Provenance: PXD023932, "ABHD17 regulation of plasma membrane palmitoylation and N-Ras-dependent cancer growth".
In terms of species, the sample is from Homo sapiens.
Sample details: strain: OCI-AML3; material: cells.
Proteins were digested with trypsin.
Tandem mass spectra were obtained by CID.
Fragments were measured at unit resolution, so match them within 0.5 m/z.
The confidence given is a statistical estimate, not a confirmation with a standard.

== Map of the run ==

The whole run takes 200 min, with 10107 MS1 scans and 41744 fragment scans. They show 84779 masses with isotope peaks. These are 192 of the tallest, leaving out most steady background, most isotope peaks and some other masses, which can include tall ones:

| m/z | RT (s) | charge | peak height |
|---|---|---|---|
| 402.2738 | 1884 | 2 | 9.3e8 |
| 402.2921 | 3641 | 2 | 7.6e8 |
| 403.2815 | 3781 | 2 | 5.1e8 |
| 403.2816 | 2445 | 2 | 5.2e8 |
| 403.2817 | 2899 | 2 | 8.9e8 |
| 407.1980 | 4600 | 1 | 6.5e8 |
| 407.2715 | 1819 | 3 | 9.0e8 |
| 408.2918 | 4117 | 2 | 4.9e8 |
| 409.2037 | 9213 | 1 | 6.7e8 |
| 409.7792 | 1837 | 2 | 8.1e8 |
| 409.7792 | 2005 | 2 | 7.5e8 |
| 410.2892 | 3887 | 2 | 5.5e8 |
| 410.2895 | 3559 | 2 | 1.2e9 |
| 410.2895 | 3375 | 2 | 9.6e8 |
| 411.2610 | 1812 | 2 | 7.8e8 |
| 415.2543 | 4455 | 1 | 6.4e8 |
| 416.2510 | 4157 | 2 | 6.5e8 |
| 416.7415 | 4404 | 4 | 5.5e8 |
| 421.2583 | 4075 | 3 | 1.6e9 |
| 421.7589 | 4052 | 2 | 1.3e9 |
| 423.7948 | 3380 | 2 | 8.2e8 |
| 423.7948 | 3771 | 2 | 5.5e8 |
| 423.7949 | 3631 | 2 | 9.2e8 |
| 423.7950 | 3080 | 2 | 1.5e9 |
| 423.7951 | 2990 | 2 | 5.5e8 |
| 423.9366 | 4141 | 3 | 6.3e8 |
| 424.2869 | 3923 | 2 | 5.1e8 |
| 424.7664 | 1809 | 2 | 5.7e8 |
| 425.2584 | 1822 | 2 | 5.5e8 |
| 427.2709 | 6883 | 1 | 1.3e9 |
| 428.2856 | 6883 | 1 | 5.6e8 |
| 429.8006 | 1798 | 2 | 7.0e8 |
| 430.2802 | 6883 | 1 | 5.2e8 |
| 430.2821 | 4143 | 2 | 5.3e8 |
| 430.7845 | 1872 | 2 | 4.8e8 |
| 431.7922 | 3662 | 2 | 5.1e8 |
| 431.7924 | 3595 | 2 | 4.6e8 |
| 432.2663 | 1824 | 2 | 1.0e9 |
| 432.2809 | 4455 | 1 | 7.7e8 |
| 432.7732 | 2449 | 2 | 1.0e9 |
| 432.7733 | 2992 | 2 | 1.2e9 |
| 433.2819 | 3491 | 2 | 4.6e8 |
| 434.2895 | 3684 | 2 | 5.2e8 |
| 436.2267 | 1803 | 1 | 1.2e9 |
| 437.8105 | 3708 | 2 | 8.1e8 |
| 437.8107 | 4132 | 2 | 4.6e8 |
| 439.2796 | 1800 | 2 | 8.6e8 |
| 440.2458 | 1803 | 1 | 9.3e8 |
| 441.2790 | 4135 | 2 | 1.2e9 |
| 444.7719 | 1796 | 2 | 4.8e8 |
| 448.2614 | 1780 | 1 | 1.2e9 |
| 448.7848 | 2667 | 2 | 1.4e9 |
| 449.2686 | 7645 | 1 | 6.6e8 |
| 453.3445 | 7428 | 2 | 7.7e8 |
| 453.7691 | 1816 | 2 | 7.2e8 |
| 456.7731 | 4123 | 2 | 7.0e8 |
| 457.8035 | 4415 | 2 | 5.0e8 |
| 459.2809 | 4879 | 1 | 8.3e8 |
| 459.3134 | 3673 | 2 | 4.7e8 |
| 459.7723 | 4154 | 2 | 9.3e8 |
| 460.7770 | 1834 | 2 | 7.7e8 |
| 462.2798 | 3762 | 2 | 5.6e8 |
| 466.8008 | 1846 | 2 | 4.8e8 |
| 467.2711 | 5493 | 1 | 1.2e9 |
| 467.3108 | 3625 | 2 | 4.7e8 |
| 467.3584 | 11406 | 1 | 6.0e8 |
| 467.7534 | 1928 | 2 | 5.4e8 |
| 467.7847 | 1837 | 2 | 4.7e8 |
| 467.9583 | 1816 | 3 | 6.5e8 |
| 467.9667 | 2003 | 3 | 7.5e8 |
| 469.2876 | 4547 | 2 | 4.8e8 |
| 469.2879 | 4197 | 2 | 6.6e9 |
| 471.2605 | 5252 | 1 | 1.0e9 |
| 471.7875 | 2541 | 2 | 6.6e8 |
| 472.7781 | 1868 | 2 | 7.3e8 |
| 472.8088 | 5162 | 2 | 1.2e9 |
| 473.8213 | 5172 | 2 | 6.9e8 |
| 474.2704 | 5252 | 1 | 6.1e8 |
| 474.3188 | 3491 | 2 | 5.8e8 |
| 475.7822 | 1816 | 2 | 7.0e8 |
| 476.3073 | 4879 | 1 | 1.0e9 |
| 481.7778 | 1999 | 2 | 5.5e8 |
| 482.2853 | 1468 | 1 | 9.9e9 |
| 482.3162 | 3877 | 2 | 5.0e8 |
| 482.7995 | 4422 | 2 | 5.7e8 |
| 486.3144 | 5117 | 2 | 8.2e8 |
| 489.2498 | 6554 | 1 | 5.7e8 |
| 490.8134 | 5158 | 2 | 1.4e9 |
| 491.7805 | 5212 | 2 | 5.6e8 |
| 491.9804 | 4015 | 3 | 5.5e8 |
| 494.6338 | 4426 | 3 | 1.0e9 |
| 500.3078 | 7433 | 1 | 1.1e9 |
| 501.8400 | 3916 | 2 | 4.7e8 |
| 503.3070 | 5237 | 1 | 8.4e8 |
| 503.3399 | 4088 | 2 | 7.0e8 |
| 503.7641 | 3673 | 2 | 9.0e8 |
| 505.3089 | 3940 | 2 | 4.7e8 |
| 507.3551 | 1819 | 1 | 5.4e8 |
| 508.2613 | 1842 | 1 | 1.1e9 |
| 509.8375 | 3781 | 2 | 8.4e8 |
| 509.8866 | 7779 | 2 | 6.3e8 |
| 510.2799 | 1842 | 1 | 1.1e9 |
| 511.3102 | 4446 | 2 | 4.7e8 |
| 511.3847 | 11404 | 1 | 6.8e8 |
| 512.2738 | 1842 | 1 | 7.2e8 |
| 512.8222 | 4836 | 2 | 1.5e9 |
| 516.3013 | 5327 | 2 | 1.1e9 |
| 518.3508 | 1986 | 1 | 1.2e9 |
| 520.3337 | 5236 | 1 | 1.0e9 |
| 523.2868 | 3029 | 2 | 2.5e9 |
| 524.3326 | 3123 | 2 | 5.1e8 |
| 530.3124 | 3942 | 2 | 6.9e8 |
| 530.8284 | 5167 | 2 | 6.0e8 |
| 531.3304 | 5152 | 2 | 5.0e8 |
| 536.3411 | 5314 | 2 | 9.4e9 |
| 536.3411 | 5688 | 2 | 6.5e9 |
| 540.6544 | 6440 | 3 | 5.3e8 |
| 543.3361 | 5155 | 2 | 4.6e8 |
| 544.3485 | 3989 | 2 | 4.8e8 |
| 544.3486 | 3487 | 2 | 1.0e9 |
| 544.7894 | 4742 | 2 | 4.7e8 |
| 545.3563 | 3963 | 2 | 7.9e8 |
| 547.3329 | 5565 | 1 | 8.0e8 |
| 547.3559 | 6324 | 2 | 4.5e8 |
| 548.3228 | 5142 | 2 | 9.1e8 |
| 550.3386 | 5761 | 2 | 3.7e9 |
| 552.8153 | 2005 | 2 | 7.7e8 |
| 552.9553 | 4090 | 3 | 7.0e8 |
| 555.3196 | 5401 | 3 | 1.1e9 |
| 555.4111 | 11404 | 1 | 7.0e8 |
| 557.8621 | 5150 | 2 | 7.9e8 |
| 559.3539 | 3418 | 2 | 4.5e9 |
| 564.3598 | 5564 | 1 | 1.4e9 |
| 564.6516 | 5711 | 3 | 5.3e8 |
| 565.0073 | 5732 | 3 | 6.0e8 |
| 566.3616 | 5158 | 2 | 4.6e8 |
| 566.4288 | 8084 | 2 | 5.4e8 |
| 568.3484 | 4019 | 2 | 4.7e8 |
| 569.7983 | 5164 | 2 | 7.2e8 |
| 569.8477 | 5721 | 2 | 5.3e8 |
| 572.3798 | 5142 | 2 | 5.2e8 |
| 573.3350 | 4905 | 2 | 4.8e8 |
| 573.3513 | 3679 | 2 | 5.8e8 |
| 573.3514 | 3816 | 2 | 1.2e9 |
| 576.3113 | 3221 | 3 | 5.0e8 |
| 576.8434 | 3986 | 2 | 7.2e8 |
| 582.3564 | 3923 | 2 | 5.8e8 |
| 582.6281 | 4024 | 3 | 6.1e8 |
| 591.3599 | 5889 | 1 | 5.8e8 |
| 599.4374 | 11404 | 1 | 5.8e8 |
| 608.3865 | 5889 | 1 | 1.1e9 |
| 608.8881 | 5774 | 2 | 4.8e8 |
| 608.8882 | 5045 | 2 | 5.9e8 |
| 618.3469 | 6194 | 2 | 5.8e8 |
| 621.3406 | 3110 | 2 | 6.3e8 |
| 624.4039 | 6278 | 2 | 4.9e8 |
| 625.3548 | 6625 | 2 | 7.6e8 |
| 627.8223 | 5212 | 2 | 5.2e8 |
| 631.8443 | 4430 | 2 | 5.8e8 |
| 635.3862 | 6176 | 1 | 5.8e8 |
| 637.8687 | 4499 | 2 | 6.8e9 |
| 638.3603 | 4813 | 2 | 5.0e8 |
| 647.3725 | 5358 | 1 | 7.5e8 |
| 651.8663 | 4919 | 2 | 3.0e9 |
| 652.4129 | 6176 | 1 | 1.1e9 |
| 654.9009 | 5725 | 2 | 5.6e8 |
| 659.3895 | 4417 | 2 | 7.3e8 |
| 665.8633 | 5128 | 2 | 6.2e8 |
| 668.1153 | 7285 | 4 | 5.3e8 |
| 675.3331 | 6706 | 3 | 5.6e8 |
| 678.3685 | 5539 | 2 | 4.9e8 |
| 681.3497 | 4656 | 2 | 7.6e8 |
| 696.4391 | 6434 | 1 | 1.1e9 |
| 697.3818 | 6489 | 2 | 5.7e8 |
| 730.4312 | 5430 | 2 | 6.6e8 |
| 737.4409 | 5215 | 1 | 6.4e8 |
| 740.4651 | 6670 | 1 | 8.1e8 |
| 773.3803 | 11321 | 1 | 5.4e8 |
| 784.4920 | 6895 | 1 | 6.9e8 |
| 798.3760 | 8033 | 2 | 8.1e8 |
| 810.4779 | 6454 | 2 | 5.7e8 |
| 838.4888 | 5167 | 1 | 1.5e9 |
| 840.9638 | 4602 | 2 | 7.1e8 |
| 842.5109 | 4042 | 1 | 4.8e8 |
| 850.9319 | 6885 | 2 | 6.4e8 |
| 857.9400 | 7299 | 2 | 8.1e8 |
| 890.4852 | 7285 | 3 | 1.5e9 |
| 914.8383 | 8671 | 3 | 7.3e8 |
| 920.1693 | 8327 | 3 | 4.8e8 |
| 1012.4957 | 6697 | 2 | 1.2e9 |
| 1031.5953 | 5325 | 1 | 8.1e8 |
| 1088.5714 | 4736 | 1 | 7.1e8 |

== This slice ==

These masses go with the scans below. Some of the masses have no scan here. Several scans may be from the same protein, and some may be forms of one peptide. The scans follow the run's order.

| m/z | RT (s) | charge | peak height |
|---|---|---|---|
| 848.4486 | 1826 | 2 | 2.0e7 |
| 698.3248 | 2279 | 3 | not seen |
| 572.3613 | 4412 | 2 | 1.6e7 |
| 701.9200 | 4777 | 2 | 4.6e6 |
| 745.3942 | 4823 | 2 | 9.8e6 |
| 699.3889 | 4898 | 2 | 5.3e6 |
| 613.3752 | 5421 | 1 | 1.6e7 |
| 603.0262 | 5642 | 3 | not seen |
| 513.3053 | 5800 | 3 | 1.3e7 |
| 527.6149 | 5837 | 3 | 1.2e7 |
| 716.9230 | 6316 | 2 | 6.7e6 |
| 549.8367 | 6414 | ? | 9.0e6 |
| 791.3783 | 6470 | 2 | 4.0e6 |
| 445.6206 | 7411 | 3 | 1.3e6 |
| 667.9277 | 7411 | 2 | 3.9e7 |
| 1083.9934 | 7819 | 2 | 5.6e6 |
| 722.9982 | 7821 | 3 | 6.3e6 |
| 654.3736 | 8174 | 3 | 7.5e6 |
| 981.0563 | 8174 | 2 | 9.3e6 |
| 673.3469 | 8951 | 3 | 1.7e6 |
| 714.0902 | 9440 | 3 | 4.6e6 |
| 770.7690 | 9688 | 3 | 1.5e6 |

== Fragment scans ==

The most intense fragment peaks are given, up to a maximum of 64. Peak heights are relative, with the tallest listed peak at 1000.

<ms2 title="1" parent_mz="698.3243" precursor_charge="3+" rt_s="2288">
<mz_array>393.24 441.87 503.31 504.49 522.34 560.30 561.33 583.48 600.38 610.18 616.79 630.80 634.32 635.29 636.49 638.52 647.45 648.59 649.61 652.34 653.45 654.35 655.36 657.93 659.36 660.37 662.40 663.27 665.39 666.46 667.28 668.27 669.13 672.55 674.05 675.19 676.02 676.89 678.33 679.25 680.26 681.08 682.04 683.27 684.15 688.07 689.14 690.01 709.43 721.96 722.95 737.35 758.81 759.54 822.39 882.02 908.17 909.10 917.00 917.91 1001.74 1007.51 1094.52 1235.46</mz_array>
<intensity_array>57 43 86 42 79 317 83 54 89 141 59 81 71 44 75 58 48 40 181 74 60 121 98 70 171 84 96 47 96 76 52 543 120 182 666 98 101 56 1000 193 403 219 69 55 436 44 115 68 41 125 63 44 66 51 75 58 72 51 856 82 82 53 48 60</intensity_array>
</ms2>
Labelled peaks: none
Top candidate: no reliable match

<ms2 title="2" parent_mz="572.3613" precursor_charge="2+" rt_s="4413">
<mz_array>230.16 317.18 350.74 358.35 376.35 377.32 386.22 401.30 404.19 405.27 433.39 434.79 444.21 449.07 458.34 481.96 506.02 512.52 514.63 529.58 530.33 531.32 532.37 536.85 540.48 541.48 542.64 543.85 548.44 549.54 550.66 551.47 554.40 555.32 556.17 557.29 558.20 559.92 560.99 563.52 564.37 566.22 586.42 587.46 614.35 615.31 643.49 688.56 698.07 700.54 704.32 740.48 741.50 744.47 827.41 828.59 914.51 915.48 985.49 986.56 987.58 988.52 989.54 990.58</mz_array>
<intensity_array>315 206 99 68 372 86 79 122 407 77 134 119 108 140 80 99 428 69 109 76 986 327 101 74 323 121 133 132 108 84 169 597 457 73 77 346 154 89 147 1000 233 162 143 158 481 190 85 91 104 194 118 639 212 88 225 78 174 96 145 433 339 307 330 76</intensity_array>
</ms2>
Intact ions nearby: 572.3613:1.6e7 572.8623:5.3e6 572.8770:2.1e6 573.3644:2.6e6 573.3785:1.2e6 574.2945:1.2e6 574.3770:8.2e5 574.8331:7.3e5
Labelled peaks:
- y1, 376.35
- y2, 433.39
- y3, 530.33
- y4, 643.49
- y5, 740.48
- y6, 827.41
- b1, 317.18
- b2, 404.19
- b4, 614.35
- y1-H2O, 358.35
- b2-H2O, 386.22
- p-H2O++, 563.52
- y1 iso1, 377.32
- y3 iso1, 531.32
- b4 iso1, 615.31
- y5 iso1, 741.50
- y6 iso1, 828.59
Top candidate: (tmt)-SSPLPGK(tmt) - secure

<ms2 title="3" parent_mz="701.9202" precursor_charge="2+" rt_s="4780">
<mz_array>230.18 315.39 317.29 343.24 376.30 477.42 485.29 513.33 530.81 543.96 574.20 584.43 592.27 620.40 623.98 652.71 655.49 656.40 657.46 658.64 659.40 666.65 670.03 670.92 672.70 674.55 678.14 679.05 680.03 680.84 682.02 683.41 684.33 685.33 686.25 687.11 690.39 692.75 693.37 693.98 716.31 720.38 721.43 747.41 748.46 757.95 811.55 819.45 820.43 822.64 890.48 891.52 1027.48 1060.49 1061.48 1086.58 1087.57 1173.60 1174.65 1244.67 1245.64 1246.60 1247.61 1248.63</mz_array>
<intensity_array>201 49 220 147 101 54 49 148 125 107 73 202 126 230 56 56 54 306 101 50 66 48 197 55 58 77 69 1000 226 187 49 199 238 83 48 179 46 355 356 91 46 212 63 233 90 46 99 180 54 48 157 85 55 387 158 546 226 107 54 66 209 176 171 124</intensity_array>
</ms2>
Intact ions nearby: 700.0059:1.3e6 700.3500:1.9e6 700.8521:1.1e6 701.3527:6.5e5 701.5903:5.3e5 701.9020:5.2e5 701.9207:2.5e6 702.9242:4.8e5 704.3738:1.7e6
Labelled peaks:
- y1, 376.30
- y2, 477.42
- y3, 592.27
- y4, 720.38
- y5, 819.45
- y6, 890.48
- y8, 1086.58
- y8++, 543.96
- b1, 317.29
- b3, 513.33
- b4, 584.43
- b5, 683.41
- b6, 811.55
- b8, 1027.48
- a3, 485.29
- a5, 655.49
- p-H2O++, 693.37
- y4 iso1, 721.43
- y5 iso1, 820.43
- y6 iso1, 891.52
- y8 iso1, 1087.57
Top candidate: (tmt)-SPVAVQS(fo)TK(tmt) - probable; or (tmt)-SPVAVQST(fo)K(tmt) - outside chance

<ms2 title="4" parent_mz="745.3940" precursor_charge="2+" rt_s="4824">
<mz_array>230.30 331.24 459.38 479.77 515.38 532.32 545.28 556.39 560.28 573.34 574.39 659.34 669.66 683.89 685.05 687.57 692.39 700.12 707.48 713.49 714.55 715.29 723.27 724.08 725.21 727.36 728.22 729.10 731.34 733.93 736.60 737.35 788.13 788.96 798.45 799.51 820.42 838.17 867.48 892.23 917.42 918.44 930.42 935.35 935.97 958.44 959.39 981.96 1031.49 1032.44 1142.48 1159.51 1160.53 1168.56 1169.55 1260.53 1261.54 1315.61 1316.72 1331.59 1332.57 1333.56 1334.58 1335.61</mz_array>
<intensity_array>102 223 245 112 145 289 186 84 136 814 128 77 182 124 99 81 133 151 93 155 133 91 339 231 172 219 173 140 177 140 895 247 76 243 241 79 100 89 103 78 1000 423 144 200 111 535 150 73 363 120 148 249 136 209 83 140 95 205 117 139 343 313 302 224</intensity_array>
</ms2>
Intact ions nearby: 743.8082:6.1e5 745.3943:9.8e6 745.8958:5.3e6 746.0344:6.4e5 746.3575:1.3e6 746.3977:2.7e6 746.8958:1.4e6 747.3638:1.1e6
Labelled peaks:
- y4, 532.32
- y5, 692.39
- y6, 820.42
- y7, 917.42
- y8, 1031.49
- y9, 1159.51
- b1, 331.24
- b3, 573.34
- b5, 798.45
- b6, 958.44
- b8, 1168.56
- b9, 1315.61
- y9-NH3, 1142.48
- a3, 545.28
- a6, 930.42
- b2 or y7++, 459.38
- p-H2O++, 736.60
- b3 iso1, 574.39
- b5 iso1, 799.51
- y7 iso1, 918.44
- b6 iso1, 959.39
- y8 iso1, 1032.44
- y9 iso1, 1160.53
- b8 iso1, 1169.55
- b9 iso1, 1316.72
Top candidate: (tmt)-TQNPQC(cam)PIFR - secure

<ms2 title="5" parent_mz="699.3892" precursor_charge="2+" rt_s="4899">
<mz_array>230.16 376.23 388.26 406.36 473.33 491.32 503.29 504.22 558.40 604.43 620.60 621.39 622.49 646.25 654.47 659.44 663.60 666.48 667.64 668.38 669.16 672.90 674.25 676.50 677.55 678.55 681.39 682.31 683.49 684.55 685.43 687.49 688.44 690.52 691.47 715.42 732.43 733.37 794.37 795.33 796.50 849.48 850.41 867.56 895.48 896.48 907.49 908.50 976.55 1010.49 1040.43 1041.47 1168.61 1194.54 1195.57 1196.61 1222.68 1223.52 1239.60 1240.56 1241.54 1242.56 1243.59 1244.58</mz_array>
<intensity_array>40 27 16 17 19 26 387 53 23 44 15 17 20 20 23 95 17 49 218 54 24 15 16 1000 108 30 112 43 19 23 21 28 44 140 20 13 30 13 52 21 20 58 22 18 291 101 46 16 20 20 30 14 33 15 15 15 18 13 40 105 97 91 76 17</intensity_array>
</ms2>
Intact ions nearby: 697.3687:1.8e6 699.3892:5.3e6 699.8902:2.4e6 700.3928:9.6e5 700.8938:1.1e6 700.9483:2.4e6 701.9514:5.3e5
Labelled peaks:
- y1, 376.23
- y2, 491.32
- y3, 604.43
- y4, 732.43
- y5, 895.48
- b3, 503.29
- b4, 666.48
- b5, 794.37
- b6, 907.49
- p-H2O++, 690.52
- b3 iso1, 504.22
- y4 iso1, 733.37
- b5 iso1, 795.33
- y5 iso1, 896.48
- b6 iso1, 908.50
Top candidate: (tmt)-GTDYQLS(fo)K(tmt) - probable

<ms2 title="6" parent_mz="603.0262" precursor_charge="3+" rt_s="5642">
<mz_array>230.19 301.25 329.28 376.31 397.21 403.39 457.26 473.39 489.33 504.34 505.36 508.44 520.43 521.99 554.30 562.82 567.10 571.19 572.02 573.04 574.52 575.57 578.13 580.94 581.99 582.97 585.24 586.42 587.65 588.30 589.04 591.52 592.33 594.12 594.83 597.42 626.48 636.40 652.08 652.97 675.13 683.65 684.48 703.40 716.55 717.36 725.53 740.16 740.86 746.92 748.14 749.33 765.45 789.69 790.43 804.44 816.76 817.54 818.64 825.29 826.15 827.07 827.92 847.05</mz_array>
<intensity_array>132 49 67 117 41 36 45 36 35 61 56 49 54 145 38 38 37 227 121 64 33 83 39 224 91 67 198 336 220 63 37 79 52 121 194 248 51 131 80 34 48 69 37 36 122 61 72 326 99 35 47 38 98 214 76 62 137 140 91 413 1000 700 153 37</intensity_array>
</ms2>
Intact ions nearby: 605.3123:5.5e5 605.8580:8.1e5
Labelled peaks:
- y1, 376.31
- y3, 636.40
- y4, 765.45
- y6++, 626.48
- y7++, 683.65
- y8++, 740.16
- b1, 329.28
- b5++, 521.99
- b6++, 586.42
- b7++, 652.08
- b8++, 716.55
- a1, 301.25
- p-H2O+++, 597.42
Top candidate: (tmt)-VLNK(tmt)EEMEK(tmt) - secure

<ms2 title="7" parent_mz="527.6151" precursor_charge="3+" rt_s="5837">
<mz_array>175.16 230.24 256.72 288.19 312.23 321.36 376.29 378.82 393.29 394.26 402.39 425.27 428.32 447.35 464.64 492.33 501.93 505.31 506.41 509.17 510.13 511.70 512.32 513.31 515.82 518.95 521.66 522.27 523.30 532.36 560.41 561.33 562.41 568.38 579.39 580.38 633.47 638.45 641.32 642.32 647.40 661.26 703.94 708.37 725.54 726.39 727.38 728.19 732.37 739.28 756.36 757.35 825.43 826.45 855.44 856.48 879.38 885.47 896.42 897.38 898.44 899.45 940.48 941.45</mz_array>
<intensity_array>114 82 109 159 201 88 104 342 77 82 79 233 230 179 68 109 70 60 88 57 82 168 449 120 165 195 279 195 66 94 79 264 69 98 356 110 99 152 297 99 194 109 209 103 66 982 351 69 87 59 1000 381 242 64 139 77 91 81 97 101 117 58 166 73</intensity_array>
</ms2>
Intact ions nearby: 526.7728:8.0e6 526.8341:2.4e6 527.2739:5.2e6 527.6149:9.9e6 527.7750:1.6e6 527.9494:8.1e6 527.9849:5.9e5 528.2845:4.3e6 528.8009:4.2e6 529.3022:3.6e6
Labelled peaks:
- y1, 175.16
- y2, 288.19
- y3, 425.27
- y4, 512.32
- y4++, 256.72
- y5, 641.32
- y5++, 321.36
- y6, 756.36
- y6++, 378.82
- y7, 855.44
- y7++, 428.32
- y8++, 501.93
- b1, 393.29
- b2, 492.33
- b4, 726.39
- b5, 825.43
- b6, 940.48
- b9++, 647.40
- b10++, 703.94
- y6-NH3, 739.28
- b3-H2O, 561.33
- b4-H2O, 708.37
- b9-H2O++, 638.45
- p-H2O+++, 521.66
- y4 iso1, 513.31
- b3-H2O iso1, 562.41
- y5 iso1, 642.32
- b4 iso1, 727.38
- y6 iso1, 757.35
- b5 iso1, 826.45
- y7 iso1, 856.48
- b6 iso1, 941.45
Top candidate: (tmt)-YVSFVDESHIR - secure

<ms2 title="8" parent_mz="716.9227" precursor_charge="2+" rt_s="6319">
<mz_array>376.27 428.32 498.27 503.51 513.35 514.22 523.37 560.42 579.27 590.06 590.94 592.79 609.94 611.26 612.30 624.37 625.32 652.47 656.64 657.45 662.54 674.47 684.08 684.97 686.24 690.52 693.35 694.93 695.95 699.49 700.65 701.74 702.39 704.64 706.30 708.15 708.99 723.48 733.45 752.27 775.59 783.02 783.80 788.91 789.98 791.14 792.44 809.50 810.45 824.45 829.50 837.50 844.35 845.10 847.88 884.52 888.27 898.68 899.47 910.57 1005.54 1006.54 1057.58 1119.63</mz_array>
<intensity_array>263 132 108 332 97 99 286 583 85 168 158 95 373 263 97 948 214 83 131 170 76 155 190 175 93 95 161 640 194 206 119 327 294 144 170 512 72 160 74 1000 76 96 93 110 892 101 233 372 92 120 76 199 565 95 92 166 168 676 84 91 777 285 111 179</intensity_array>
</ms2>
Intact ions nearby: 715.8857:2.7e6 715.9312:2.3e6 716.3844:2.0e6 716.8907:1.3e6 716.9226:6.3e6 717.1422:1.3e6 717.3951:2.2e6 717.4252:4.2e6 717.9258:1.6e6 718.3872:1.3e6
Labelled peaks:
- y1, 376.27
- y2, 523.37
- y3, 624.37
- y4, 723.48
- y5, 837.50
- y7, 1005.54
- y7++, 503.51
- y8, 1119.63
- y8++, 560.42
- y9++, 609.94
- b4, 428.32
- b8, 809.50
- b9, 910.57
- b10, 1057.58
- b6-NH3, 579.27
- b7-NH3, 693.35
- b8-NH3, 792.44
- p-H2O++, 708.15
- y3 iso1, 625.32
- b8 iso1, 810.45
- y7 iso1, 1006.54
Top candidate: TLVNPANVTFK(tmt) - secure

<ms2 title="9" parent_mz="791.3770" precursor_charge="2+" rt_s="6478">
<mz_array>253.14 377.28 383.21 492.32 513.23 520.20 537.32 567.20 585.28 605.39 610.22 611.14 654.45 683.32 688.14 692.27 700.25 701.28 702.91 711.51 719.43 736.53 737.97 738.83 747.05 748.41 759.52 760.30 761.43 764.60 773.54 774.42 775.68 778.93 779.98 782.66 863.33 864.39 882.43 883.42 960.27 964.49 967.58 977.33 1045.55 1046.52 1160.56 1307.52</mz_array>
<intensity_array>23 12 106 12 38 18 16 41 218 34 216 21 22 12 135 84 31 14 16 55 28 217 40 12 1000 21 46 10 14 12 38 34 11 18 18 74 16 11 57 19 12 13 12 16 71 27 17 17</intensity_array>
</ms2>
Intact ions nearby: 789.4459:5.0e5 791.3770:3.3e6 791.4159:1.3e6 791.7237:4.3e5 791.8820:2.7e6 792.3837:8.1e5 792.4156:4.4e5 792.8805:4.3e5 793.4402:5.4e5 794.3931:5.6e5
Labelled peaks:
- y6, 700.25
- b2, 492.32
- b3, 605.39
- b4, 719.43
- b5, 882.43
- b6, 1045.55
- b7, 1160.56
- y6 iso1, 701.28
- b5 iso1, 883.42
- b6 iso1, 1046.52
Top candidate: (tmt)-VYINYYDM(ox)NAA - probable

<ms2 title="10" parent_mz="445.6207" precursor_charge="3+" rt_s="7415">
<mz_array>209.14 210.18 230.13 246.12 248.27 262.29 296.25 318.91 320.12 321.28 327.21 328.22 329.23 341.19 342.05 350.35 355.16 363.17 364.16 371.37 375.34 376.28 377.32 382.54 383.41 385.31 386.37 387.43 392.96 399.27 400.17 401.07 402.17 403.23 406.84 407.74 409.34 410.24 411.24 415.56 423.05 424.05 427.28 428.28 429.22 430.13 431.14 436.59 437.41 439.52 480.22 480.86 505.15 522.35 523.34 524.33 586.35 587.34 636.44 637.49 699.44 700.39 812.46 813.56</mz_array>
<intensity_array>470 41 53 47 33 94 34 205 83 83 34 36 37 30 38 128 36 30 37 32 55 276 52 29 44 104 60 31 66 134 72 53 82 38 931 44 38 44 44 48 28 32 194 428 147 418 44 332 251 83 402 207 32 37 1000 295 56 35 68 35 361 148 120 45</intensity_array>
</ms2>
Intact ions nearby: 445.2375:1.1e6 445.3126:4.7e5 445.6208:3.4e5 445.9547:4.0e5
Labelled peaks:
- y1, 376.28
- y2, 523.34
- y2++, 262.29
- y3, 636.44
- y3++, 318.91
- y4++, 375.34
- b4, 586.35
- b5, 699.44
- b5++, 350.35
- b6, 812.46
- b6++, 406.84
- b7++, 480.22
- y1 iso1, 377.32
- y2 iso1, 524.33
- y3 iso1, 637.49
- b5 iso1, 700.39
- b6 iso1, 813.56
Top candidate: (tmt)-GAVEIIFK(tmt) - probable

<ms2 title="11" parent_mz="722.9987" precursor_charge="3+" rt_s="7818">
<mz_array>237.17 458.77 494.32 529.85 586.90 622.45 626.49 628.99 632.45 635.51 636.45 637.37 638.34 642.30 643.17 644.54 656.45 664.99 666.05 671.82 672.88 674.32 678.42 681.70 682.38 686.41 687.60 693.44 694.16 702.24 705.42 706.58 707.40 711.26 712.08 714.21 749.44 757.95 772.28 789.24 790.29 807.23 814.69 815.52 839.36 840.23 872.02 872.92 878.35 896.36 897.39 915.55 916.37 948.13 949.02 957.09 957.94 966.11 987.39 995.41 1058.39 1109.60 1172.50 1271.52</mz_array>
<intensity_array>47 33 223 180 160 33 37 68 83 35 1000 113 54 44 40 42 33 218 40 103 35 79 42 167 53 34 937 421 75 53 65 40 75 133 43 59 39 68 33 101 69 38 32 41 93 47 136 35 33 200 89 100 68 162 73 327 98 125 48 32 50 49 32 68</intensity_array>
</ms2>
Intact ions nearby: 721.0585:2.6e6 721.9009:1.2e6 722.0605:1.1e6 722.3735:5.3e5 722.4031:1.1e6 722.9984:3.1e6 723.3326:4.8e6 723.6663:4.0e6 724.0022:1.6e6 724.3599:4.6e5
Labelled peaks:
- y2, 237.17
- y7, 839.36
- y8, 896.36
- y9, 995.41
- y10, 1109.60
- b6, 987.39
- b6++, 494.32
- b7, 1058.39
- b7++, 529.85
- b8, 1172.50
- b8++, 586.90
- b9, 1271.52
- b9++, 636.45
- b10++, 664.99
- b11++, 757.95
- b13++, 872.02
- b14++, 915.55
- b15++, 966.11
- b15-H2O++, 957.09
- y7 iso1, 840.23
- y8 iso1, 897.39
Top candidate: (tmt)-YYDMNAANVGWNNSTFA - secure

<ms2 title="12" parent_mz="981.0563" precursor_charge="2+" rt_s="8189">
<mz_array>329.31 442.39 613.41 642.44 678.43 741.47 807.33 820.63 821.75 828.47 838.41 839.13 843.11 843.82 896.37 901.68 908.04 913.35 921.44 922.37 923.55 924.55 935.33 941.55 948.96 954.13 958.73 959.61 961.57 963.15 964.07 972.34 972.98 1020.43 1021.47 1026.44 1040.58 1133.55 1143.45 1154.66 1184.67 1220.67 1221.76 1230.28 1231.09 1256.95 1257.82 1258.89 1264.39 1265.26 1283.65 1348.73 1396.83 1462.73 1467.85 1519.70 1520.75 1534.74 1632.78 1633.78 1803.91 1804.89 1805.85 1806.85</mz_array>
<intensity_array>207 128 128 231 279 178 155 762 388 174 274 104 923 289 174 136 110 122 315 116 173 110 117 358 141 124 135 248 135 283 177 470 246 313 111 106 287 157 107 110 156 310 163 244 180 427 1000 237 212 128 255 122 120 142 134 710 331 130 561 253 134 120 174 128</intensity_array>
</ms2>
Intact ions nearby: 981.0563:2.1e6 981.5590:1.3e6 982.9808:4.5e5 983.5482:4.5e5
Labelled peaks:
- y6, 678.43
- y7, 807.33
- y8, 921.44
- y9, 1020.43
- y10, 1133.55
- y11, 1220.67
- y12, 1348.73
- y13, 1462.73
- y14, 1519.70
- y15, 1632.78
- b1, 329.31
- b2, 442.39
- b4, 613.41
- b5, 741.47
- b6, 828.47
- b7, 941.55
- b8, 1040.58
- b9, 1154.66
- b10, 1283.65
- b11, 1396.83
- b12, 1467.85
- b7-H2O, 923.55
- p-H2O++, 972.34
- y8 iso1, 922.37
- y9 iso1, 1021.47
- y11 iso1, 1221.76
- y14 iso1, 1520.75
- y15 iso1, 1633.78
Top candidate: (tmt)-VIGNQSLVNELAFTAR - secure

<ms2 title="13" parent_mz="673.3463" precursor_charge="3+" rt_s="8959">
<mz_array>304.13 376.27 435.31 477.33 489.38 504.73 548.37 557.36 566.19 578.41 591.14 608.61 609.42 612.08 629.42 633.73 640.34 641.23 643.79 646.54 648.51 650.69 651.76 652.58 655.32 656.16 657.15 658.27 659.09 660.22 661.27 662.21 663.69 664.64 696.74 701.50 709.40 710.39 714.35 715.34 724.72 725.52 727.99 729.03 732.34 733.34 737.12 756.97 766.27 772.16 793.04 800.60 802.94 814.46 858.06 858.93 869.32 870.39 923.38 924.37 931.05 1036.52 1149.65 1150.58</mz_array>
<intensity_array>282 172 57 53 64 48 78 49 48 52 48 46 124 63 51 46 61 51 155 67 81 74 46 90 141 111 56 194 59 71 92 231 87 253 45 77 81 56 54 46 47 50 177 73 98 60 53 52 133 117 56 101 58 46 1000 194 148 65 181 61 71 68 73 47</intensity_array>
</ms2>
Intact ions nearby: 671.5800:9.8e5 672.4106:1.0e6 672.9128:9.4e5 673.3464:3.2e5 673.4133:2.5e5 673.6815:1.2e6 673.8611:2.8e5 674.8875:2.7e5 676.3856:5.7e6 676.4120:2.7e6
Labelled peaks:
- y2, 304.13
- y6, 732.34
- y7, 869.32
- y7++, 435.31
- y9++, 548.37
- y11++, 655.32
- b3, 578.41
- b4, 709.40
- b6, 923.38
- b7, 1036.52
- b8, 1149.65
- b9++, 643.79
- b10++, 701.50
- b12++, 800.60
- b13++, 858.06
- y6-H2O, 714.35
- y6 iso1, 733.34
- y7 iso1, 870.39
- b6 iso1, 924.37
- b8 iso1, 1150.58
Top candidate: (tmt)-AYNMVDIIHS(fo)VVDER - probable

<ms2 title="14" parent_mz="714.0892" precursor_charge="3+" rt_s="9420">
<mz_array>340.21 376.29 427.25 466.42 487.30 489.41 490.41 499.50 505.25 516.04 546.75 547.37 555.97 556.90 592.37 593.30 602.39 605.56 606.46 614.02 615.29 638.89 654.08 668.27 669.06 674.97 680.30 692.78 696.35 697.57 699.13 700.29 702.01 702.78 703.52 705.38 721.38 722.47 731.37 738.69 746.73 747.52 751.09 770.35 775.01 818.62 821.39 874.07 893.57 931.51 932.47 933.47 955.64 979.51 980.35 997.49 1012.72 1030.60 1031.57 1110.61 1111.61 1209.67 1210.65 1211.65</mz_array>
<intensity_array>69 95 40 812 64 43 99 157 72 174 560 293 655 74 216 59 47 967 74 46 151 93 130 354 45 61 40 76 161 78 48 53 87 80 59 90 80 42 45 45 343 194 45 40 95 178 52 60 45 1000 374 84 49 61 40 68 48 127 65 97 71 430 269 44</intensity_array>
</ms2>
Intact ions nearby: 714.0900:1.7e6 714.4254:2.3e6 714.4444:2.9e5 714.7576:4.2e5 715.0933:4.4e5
Labelled peaks:
- y1, 376.29
- y2, 505.25
- y3, 592.37
- y4, 721.38
- y6, 931.51
- y6++, 466.42
- y7, 1030.60
- y7++, 516.04
- y10++, 680.30
- b4, 668.27
- b7, 997.49
- b7++, 499.50
- b8, 1110.61
- b8++, 555.97
- b9, 1209.67
- b9++, 605.56
- b10++, 654.08
- b12++, 775.01
- b13++, 818.62
- y2-H2O, 487.30
- b7-H2O, 979.51
- b7-H2O++, 490.41
- b8-H2O++, 546.75
- b14-H2O++, 874.07
- y3 iso1, 593.30
- y4 iso1, 722.47
- y6 iso1, 932.47
- b7-H2O iso1, 980.35
- y7 iso1, 1031.57
- b8 iso1, 1111.61
- b9 iso1, 1210.65
Top candidate: (tmt)-LVPELDTIVPLEST(fo)K(tmt) - probable

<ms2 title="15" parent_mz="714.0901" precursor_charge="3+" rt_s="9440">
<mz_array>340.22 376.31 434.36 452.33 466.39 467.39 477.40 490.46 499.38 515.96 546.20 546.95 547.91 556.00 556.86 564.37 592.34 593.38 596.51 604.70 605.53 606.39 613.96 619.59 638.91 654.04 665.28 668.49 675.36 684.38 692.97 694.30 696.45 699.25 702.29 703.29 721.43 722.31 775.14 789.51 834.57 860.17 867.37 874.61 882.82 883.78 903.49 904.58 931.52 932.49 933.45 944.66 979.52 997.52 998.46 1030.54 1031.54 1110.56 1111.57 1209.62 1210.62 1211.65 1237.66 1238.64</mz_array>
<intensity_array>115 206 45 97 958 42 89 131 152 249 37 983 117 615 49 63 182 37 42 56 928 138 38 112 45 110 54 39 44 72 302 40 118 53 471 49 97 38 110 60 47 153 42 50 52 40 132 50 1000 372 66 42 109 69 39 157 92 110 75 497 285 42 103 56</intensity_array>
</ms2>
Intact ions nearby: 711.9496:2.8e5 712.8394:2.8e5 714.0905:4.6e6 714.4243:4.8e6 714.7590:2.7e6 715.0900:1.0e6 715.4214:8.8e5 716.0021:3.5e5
The same precursor as scan 14 and at about the same time. A modification may sit on another residue here, which would move the fragments between the two sites. The peaks in common include that scan's b12++, y1, y3, y4, y6, y6++, y7 and y7++.
Labelled peaks:
- y1, 376.31
- y2, 477.40
- y3, 592.34
- y4, 721.43
- y5, 834.57
- y6, 931.52
- y6++, 466.39
- y7, 1030.54
- y7++, 515.96
- b4, 668.49
- b7, 997.52
- b7++, 499.38
- b8, 1110.56
- b8++, 556.00
- b9, 1209.62
- b9++, 605.53
- b10++, 654.04
- b12++, 775.14
- b7-H2O, 979.52
- b7-H2O++, 490.46
- b8-H2O++, 546.95
- b9-H2O++, 596.51
- y3 iso1, 593.38
- y4 iso1, 722.31
- y6 iso1, 932.49
- b7 iso1, 998.46
- y7 iso1, 1031.54
- b8 iso1, 1111.57
- b9 iso1, 1210.62
Top candidate: (tmt)-LVPELDTIVPLES(fo)TK(tmt) - probable; or (tmt)-LVPELDTIVPLEST(fo)K(tmt) - outside chance

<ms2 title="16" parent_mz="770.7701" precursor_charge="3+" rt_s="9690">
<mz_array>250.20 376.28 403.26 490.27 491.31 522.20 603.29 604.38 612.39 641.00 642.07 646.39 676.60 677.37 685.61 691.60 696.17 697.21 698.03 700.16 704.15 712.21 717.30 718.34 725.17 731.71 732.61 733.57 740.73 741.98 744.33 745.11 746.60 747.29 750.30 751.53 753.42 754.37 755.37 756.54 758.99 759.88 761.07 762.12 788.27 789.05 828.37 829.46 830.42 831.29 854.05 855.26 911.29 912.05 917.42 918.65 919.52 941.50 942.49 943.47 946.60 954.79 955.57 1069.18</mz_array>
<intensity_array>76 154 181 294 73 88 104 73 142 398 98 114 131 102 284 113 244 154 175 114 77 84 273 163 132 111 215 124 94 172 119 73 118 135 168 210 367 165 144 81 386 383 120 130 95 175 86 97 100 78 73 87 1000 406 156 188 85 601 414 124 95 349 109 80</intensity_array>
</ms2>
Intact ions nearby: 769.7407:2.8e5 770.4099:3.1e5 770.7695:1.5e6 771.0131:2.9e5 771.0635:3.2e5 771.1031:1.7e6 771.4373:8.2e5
Labelled peaks:
- y3, 403.26
- y4, 490.27
- y5, 603.29
- y6, 717.30
- y7, 830.42
- y8, 917.42
- y12++, 685.61
- y13++, 741.98
- b5, 828.37
- b6, 941.50
- b9++, 641.00
- b14++, 911.29
- b15++, 954.79
- y4 iso1, 491.31
- y6 iso1, 718.34
- b6 iso1, 942.49
Top candidate: (tmt)-IIEENIPELLSLNLSNNR - probable

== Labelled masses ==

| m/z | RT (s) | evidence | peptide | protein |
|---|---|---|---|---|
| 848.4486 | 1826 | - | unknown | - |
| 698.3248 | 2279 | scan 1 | unknown | - |
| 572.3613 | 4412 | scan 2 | (tmt)-SSPLPGK(tmt) | LCP2 (or a close relative) |
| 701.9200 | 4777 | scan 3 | (tmt)-SPVAVQS(fo)TK(tmt) (site uncertain) | ECH1 |
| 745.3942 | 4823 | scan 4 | (tmt)-TQNPQC(cam)PIFR | P2RX7 |
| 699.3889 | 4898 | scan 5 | (tmt)-GTDYQLS(fo)K(tmt) | YARS1 |
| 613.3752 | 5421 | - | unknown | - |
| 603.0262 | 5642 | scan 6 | (tmt)-VLNK(tmt)EEMEK(tmt) | CASP1 |
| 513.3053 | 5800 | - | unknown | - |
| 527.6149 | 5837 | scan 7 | (tmt)-YVSFVDESHIR | P2RX7 |
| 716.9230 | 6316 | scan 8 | TLVNPANVTFK(tmt) | LYPLA1 |
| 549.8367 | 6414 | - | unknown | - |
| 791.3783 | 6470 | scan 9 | (tmt)-VYINYYDM(ox)NAA | MIF |
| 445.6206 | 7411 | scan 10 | (tmt)-GAVEIIFK(tmt) | PCCB |
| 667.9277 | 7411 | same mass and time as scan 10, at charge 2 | (tmt)-GAVEIIFK(tmt) | PCCB |
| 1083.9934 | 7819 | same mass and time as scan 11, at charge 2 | (tmt)-YYDMNAANVGWNNSTFA | MIF |
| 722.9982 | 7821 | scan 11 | (tmt)-YYDMNAANVGWNNSTFA | MIF |
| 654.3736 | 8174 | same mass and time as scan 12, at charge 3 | (tmt)-VIGNQSLVNELAFTAR | ECH1 |
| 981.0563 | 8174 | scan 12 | (tmt)-VIGNQSLVNELAFTAR | ECH1 |
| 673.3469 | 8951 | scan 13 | (tmt)-AYNMVDIIHS(fo)VVDER | PCCB |
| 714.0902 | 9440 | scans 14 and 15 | (tmt)-LVPELDTIVPLEST(fo)K(tmt) | PCCB |
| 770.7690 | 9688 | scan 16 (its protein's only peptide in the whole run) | (tmt)-IIEENIPELLSLNLSNNR | NXF1 (rests on one peptide) |

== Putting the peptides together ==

- Scans 3 and 12: 2 peptides of Delta(3,5)-Delta(2,4)-dienoyl-CoA isomerase, mitochondrial (ECH1, Q13011). These scans cover residues 215-230 and 268-276 of its 328 residues.
- Scans 4 and 7: 2 peptides of P2X purinoceptor 7 (P2RX7, Q99572). These scans cover residues 221-230 and 400-410 of its 595 residues.
- Scans 9 and 11: 2 peptides of Macrophage migration inhibitory factor (MIF, P14174). These scans cover residues 95-115 of its 115 residues.
- Scans 10, 13, 14 and 15: 3 peptides of Propionyl-CoA carboxylase beta chain, mitochondrial (PCCB, P05166). These scans cover residues 298-327 and 467-474 of its 539 residues.